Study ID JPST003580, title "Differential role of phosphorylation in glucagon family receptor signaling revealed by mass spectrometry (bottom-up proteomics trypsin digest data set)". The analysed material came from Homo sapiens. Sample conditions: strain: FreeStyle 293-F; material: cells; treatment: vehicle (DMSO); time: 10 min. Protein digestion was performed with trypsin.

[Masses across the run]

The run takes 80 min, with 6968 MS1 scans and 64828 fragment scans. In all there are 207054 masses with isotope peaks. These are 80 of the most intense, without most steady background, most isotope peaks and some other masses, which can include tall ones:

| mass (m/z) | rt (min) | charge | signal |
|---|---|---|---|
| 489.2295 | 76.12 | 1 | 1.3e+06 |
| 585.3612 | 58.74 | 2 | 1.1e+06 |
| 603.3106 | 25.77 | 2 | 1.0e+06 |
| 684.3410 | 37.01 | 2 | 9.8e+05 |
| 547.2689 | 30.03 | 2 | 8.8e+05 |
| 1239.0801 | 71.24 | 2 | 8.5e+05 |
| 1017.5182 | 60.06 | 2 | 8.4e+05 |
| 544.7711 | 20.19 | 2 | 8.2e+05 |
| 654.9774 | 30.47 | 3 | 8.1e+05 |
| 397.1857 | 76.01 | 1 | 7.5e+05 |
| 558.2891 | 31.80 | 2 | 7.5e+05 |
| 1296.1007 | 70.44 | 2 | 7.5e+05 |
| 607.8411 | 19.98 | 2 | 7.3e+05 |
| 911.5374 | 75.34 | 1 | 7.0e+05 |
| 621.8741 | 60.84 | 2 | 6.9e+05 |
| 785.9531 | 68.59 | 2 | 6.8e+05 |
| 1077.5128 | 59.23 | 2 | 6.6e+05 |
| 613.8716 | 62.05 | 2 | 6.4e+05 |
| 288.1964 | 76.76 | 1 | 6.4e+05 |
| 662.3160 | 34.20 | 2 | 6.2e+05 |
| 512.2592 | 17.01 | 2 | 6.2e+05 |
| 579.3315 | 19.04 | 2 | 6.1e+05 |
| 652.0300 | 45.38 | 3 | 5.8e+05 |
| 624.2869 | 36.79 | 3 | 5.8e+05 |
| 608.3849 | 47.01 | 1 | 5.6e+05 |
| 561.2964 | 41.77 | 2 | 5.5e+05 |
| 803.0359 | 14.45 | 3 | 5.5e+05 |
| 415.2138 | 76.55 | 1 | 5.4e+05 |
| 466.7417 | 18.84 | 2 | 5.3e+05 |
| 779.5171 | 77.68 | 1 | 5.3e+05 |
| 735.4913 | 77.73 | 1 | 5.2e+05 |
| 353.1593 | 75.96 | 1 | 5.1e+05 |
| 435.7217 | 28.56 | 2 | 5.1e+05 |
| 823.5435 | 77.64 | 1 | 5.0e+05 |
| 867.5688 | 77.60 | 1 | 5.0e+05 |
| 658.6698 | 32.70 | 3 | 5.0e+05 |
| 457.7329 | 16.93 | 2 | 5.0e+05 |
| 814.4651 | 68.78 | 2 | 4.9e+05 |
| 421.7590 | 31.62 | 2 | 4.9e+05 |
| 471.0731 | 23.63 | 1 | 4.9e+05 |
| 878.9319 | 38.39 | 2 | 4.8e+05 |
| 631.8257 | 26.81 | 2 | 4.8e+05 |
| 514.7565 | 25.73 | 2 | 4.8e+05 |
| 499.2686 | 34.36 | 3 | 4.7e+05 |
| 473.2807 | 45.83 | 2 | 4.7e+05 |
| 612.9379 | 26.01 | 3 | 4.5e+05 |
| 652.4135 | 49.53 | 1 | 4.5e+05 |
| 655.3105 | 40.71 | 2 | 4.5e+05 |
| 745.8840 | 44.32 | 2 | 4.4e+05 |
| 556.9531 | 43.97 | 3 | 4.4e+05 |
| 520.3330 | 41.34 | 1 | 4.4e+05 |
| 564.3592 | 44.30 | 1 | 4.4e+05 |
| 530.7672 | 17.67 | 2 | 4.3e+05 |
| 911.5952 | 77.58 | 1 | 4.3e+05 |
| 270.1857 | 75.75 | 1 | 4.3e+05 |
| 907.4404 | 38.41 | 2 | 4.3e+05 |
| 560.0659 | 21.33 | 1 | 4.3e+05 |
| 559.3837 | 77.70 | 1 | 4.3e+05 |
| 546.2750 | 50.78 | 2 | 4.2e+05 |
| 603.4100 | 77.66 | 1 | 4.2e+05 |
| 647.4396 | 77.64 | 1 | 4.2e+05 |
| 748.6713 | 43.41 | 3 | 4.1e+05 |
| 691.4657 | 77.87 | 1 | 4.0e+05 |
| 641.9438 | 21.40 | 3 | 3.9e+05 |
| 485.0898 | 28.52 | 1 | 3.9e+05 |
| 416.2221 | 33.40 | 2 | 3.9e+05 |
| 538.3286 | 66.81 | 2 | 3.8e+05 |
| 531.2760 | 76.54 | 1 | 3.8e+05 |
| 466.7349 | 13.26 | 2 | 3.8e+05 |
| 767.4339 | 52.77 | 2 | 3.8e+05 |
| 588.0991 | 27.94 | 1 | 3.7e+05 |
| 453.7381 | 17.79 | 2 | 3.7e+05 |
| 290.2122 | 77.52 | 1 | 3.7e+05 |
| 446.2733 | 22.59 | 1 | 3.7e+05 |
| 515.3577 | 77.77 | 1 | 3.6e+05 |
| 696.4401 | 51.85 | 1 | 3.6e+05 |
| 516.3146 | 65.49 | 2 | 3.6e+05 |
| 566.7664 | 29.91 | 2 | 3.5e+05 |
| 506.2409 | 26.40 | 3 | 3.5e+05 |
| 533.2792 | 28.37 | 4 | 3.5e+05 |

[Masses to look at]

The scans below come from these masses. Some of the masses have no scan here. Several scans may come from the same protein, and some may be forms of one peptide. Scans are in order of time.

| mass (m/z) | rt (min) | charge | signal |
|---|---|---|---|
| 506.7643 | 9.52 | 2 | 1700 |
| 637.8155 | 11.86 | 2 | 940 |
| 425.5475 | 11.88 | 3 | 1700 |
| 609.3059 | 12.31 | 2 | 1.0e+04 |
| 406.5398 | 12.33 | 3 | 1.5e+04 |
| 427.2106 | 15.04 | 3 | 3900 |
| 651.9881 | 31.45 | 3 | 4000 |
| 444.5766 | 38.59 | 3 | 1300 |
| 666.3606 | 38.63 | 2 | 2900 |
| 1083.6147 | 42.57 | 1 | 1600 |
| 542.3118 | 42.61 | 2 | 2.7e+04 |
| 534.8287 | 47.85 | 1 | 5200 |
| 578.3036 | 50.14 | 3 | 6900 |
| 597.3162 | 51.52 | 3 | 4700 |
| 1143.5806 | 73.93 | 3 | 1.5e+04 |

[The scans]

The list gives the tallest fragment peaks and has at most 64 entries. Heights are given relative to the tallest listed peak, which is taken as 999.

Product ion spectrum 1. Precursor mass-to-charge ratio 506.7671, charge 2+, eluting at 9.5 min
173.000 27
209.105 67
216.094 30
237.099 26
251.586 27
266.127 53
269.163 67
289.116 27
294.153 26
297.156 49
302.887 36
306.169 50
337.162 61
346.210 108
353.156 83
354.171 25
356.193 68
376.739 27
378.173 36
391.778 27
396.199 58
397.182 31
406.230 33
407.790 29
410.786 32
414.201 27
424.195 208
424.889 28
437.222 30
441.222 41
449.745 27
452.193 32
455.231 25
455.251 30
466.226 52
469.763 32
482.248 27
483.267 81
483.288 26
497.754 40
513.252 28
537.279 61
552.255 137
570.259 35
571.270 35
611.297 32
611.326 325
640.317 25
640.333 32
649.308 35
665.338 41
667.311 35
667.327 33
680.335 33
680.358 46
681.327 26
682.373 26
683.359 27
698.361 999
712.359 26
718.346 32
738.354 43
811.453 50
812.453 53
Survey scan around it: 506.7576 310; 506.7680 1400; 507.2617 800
Candidate: GGSLSGAHAQK
Confidence: 99%
Assigned peaks: 698.361 is y7, 611.326 is y6, 346.210 is y3, 353.156 is SGAH internal, 483.267 is y4, 209.105 is AH internal, 337.162 is HAQ internal, 537.279 is y5-NH3, 266.127 is GAH internal, 306.169 is y6 2+, 811.453 is y8, 297.156 is b4-H2O, 680.358 is y7-H2O, 738.354 is b9, 441.222 is y9-NH3 2+, 497.754 is parent-H2O 2+, 649.308 is b8-H2O, 667.311 is b8, 406.230 is y8 2+, 449.745 is y9 2+, 681.327 is y7-NH3

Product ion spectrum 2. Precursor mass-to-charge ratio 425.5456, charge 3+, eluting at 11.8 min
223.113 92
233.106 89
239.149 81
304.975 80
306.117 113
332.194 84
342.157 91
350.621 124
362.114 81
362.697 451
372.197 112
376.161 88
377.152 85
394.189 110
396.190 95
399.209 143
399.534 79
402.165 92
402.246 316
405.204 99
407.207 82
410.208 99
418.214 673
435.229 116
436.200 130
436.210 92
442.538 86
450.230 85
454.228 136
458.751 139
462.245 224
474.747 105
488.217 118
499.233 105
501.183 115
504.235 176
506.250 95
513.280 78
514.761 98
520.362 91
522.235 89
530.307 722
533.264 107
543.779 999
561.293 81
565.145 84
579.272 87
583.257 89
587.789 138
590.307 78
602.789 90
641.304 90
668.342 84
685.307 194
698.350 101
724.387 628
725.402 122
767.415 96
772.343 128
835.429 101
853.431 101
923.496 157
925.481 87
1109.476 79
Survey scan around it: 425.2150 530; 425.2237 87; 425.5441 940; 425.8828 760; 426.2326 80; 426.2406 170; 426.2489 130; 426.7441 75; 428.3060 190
Candidate: TSYAQH[Carbamidomethyl]QQVR
Confidence: 90%
Assigned peaks: 543.779 is y8 2+, 530.307 is y4, 418.214 is y6-NH3 2+, 724.387 is y5, 362.697 is y5 2+, 402.246 is y3, 462.245 is y7 2+, 513.280 is y4-NH3

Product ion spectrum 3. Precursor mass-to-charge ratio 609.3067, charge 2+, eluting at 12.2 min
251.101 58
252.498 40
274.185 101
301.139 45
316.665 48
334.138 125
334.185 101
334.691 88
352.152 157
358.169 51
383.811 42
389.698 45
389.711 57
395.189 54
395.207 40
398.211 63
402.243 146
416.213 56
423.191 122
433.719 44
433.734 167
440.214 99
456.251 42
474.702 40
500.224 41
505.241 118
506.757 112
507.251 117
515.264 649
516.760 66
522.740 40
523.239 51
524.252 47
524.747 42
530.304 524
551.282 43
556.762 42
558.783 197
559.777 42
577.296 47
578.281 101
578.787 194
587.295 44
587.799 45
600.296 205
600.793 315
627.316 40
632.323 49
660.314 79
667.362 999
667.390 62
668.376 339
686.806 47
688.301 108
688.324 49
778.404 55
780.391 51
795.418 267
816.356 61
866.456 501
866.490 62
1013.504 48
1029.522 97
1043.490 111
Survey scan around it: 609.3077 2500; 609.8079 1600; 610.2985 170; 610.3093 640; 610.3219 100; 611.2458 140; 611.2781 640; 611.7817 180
Against scan 2, the neutral mass is about 57.02 Da lighter. Shared peaks include that scan's y3 and y4. Shifted by that mass, divided by the ion's charge: scan 2's y5 to 667.362, y5 2+ to 334.185, y7 2+ to 433.734, y8 2+ to 515.264.
Candidate: TSYAQHQQVR
Confidence: 99%
Assigned peaks: 667.362 is y5, 515.264 is y8 2+, 530.304 is y4, 866.456 is y7, 600.793 is parent-NH3 2+, 795.418 is y6, 600.296 is parent-H2O 2+, 558.783 is y9 2+, 433.734 is y7 2+, 352.152 is b3, 402.243 is y3, 334.138 is b3-H2O, 423.191 is b4, 506.757 is y8-NH3 2+, 1043.490 is b9, 688.301 is b6, 274.185 is y2, 334.185 is y5 2+, 1029.522 is y8, 660.314 is a6, 398.211 is y6 2+, 816.356 is b7, 251.101 is SY internal, 778.404 is y6-NH3, 395.189 is a4, 389.698 is y6-NH3 2+, 500.224 is YAQH internal

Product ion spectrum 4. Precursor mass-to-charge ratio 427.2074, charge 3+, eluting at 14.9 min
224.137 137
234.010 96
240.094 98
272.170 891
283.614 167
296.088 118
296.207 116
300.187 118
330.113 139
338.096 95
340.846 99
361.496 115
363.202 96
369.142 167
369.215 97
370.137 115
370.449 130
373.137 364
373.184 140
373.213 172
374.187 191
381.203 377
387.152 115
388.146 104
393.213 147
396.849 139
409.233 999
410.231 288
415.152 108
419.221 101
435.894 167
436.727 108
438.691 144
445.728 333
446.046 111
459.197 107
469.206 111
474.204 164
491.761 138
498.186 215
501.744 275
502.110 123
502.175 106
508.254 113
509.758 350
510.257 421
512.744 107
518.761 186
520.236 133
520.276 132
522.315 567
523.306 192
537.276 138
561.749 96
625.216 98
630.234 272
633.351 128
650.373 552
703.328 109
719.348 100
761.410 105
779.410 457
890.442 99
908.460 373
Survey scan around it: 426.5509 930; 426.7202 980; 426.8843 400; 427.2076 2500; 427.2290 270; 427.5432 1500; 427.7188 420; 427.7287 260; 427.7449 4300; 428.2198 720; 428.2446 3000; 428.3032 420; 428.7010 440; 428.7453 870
Candidate: [Carbamidomethyl]-ADQEEQIHPR
Confidence: 70%
Assigned peaks: 409.233 is y3, 272.170 is y2, 522.315 is y4, 650.373 is y5, 779.410 is y6, 510.257 is y8-NH3 2+, 381.203 is y6-H2O 2+, 908.460 is y7, 373.137 is DQE internal, 509.758 is y8-H2O 2+, 445.728 is y7-H2O 2+, 630.234 is b5, 518.761 is y8 2+, 369.142 is QEE-H2O internal, 633.351 is y5-NH3, 387.152 is QEE internal, 508.254 is EQIH internal, 502.175 is DQEE internal, 761.410 is y6-H2O, 890.442 is y7-H2O

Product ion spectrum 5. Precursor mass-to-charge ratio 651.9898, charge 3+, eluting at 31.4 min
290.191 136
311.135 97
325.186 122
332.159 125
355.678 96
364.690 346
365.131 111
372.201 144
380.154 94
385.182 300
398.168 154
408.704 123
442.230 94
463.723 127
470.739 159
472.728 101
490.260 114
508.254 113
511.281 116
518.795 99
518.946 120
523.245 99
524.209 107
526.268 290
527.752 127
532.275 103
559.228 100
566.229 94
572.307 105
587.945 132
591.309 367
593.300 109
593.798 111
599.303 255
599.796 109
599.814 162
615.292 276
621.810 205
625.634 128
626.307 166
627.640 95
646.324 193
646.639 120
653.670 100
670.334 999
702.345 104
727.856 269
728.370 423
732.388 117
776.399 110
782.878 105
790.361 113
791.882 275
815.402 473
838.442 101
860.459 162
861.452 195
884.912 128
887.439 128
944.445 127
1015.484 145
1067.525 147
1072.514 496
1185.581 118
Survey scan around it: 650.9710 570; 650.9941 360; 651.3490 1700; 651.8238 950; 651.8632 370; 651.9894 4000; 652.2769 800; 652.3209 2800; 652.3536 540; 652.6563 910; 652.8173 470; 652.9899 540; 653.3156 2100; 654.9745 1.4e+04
Candidate: [Carbamidomethyl]-KWENPGLGAESHTDSLR
Confidence: 90%
Assigned peaks: 670.334 is y13 2+, 1072.514 is y10, 815.402 is y7, 728.370 is y6, 591.309 is y5, 364.690 is y6 2+, 385.182 is b6 2+, 615.292 is b4, 791.882 is y15 2+, 621.810 is y12 2+, 398.168 is ENPG internal, 1015.484 is y9, 372.201 is b2, 884.912 is y16 2+, 463.723 is y8-H2O 2+, 527.752 is y10-H2O 2+, 944.445 is y8, 325.186 is PGLG internal, 1185.581 is y11, 490.260 is y4, 790.361 is b14 2+, 593.798 is y11 2+ M+1, 593.300 is y11 2+, 782.878 is y15-H2O 2+, 472.728 is y8 2+, 355.678 is y6-H2O 2+

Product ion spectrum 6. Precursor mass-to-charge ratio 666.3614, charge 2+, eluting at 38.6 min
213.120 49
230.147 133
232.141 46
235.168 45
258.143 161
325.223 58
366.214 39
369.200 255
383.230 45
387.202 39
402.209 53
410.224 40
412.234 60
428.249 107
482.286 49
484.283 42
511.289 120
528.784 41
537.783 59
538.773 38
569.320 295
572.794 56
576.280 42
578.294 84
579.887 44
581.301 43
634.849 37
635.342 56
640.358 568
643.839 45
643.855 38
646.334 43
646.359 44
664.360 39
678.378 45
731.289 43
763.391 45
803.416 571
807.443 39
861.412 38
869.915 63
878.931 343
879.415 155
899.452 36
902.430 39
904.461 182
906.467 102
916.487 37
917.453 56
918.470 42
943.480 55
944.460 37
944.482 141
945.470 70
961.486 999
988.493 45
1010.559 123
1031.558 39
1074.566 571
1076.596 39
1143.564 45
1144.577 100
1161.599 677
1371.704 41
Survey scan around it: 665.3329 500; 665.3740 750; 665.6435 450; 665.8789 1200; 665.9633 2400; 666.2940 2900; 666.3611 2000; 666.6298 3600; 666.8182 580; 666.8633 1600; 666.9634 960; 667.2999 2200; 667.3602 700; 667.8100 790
Candidate: [Carbamidomethyl]-LSLGTYASLHGR
Confidence: 85%
Assigned peaks: 961.486 is y9, 1161.599 is y11, 803.416 is y7, 1074.566 is y10, 640.358 is y6, 569.320 is y5, 369.200 is y3, 904.461 is y8, 258.143 is b2, 230.147 is a2, 511.289 is b5-H2O, 428.249 is b4, 1144.577 is y11-NH3, 537.783 is y10 2+, 572.794 is y11-NH3 2+, 943.480 is y9-H2O, 402.209 is y7 2+, 482.286 is y4, 232.141 is y2, 763.391 is b7, 581.301 is y11 2+, 528.784 is y10-H2O 2+, 944.460 is y9-NH3

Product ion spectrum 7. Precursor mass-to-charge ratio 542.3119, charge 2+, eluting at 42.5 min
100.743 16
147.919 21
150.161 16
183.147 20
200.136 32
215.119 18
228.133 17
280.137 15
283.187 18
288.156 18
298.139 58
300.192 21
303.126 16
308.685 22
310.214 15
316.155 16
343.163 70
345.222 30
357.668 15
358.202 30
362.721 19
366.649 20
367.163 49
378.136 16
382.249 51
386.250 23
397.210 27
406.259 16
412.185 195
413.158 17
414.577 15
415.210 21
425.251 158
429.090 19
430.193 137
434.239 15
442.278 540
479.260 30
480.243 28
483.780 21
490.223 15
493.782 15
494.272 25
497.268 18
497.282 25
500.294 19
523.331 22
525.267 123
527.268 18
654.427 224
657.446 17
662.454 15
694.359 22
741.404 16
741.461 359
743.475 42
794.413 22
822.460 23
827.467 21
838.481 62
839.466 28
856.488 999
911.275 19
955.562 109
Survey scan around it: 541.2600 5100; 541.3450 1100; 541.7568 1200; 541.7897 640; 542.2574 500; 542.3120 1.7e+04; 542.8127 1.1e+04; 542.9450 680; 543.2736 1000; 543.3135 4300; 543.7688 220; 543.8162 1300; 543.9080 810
Candidate: VQDSLGPVLR
Confidence: 90%
Assigned peaks: 856.488 is y8, 741.461 is y7, 654.427 is y6, 412.185 is b4-H2O, 430.193 is b4, 525.267 is b5-H2O, 343.163 is b3, 838.481 is y8-H2O, 200.136 is a2, 839.466 is y8-NH3, 362.721 is y7-NH3 2+, 228.133 is b2, 310.214 is PVL internal

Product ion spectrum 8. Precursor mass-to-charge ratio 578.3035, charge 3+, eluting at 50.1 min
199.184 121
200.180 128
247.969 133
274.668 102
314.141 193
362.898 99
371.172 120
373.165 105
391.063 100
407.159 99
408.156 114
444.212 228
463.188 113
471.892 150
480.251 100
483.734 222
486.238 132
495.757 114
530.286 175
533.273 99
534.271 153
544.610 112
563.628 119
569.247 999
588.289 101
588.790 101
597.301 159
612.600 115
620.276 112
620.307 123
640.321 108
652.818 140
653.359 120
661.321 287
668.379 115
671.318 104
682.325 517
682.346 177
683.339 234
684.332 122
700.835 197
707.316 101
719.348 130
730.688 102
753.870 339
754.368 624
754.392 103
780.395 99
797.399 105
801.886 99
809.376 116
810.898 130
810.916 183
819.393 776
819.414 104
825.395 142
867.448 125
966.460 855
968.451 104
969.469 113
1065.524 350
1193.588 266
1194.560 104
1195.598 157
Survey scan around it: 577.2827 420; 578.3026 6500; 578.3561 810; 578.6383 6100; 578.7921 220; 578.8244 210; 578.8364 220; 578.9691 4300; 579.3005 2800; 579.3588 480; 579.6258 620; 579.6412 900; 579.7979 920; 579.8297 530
Candidate: LLANQQVFHISC[Carbamidomethyl]FR
Confidence: 99%
Assigned peaks: 569.247 is y4, 966.460 is y7, 819.393 is y6, 682.325 is y5, 1065.524 is y8, 753.870 is y12 2+, 661.321 is y10 2+, 1193.588 is y9, 483.734 is y7 2+, 597.301 is y9 2+, 652.818 is y10-NH3 2+, 199.184 is a2, 668.379 is b6, 588.289 is y9-H2O 2+, 588.790 is y9-NH3 2+, 533.273 is y8 2+, 801.886 is y13-NH3 2+

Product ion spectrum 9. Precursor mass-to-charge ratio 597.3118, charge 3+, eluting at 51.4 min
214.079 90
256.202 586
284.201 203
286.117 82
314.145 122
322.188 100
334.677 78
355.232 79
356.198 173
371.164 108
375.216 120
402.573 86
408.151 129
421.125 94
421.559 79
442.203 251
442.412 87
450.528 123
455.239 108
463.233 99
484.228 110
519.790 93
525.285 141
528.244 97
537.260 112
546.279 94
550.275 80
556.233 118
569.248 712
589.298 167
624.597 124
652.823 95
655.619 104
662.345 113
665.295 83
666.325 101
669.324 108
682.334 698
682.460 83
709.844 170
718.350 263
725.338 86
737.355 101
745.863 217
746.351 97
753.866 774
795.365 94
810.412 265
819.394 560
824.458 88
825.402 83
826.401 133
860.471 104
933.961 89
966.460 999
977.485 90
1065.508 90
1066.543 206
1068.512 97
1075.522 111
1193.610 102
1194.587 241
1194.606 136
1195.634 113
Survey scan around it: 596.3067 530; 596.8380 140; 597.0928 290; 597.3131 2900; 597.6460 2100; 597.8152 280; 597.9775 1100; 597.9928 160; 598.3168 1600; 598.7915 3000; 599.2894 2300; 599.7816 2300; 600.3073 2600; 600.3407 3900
Compared with scan 8, this peptide measures about 57.02 Da heavier. Shared peaks include scan 8's y4, y5, y6, y7 and y12 2+.
Candidate: [Carbamidomethyl]-LLANQQVFHISC[Carbamidomethyl]FR
Confidence: 85%
Assigned peaks: 966.460 is y7, 753.866 is y12 2+, 569.248 is y4, 682.334 is y5, 256.202 is a2, 819.394 is y6, 810.412 is y13 2+, 718.350 is y11 2+, 442.203 is ANQQ internal, 284.201 is b2, 709.844 is y11-NH3 2+, 314.145 is ANQ internal, 322.188 is y2, 652.823 is y10-NH3 2+, 546.279 is b9-NH3 2+, 824.458 is b7, 355.232 is b3

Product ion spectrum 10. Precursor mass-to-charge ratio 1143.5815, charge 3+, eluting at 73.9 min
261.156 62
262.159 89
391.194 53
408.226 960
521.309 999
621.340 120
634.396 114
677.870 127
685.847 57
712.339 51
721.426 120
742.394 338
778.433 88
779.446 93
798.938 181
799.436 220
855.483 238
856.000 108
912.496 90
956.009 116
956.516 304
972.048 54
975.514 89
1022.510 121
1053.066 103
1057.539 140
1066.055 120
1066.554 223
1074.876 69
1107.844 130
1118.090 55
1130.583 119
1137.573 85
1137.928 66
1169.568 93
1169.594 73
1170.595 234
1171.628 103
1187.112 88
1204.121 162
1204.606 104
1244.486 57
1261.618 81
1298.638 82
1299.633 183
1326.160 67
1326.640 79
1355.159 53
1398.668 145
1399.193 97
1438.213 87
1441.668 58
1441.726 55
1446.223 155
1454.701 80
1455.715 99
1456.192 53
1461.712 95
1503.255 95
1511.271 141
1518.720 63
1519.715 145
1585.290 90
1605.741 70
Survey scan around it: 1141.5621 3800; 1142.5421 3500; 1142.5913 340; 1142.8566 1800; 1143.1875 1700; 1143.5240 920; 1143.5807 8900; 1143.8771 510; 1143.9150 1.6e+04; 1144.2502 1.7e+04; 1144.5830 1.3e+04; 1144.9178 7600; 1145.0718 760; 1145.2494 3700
Candidate: [Carbamidomethyl]-KPPTFGDASVIALELLNSGYEFDEGSIIFNK
Confidence: 60%
Lower-ranked matches: KPPTFGD[Carbamidomethyl]ASVIALELLNSGYEFDEGSIIFNK (10%)
Positional isomers that this scan does not fully resolve.
Assigned peaks for the leading candidate: 521.309 is y4, 408.226 is y3, 742.394 is b14 2+, 855.483 is b16 2+, 1170.595 is b11, 1066.554 is b20 2+ M+1, 799.436 is b15 2+ M+1, 798.938 is b15 2+, 1204.121 is b22 2+, 1446.223 is b27-NH3 2+, 1511.271 is b28 2+, 1057.539 is b10, 677.870 is b13 2+, 1022.510 is y9, 621.340 is b12 2+, 1066.055 is b20 2+, 721.426 is y6, 1130.583 is b21 2+, 956.009 is b18 2+, 634.396 is y5, 1461.712 is y12, 912.496 is b17 2+, 975.514 is b19-H2O 2+, 778.433 is y7, 1137.573 is parent-H2O 3+, 1298.638 is y11, 1261.618 is b23 2+, 1454.701 is b27 2+, 1169.594 is y10, 1605.741 is y14, 1326.160 is b24 2+, 1518.720 is y13, 261.156 is y2, 391.194 is y3-NH3

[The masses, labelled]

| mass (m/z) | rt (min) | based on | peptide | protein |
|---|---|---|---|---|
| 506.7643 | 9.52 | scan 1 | GGSLSGAHAQK | PCCB |
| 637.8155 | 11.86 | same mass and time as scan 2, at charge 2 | TSYAQH[Carbamidomethyl]QQVR | RPS3A |
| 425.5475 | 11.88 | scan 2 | TSYAQH[Carbamidomethyl]QQVR | RPS3A |
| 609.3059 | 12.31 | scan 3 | TSYAQHQQVR | RPS3A |
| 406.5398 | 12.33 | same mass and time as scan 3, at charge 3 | TSYAQHQQVR | RPS3A |
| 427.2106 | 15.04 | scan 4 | [Carbamidomethyl]-ADQEEQIHPR (uncertain) | LIMA1, if the peptide is right |
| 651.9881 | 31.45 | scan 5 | [Carbamidomethyl]-KWENPGLGAESHTDSLR | LIMA1 |
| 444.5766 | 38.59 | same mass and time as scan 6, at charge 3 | [Carbamidomethyl]-LSLGTYASLHGR | LIMA1 |
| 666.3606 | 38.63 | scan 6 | [Carbamidomethyl]-LSLGTYASLHGR | LIMA1 |
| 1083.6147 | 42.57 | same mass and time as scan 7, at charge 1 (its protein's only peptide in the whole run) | VQDSLGPVLR | DOK3 (or a close relative) (rests on one peptide) |
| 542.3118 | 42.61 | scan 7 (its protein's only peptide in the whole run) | VQDSLGPVLR | DOK3 (or a close relative) (rests on one peptide) |
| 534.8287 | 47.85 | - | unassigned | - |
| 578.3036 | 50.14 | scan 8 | LLANQQVFHISC[Carbamidomethyl]FR | LIMA1 |
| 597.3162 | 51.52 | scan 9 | [Carbamidomethyl]-LLANQQVFHISC[Carbamidomethyl]FR | LIMA1 |
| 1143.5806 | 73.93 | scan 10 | [Carbamidomethyl]-KPPTFGDASVIALELLNSGYEFDEGSIIFNK (uncertain) | ATP5F1C, if the peptide is right |

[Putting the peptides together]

- Scans 5, 6, 8 and 9: 3 peptides of LIM domain and actin-binding protein 1 (LIMA1, Q9UHB6). These scans cover residues 75-91, 403-416 and 424-435 of its 759 residues. Scan 4 may belong here too.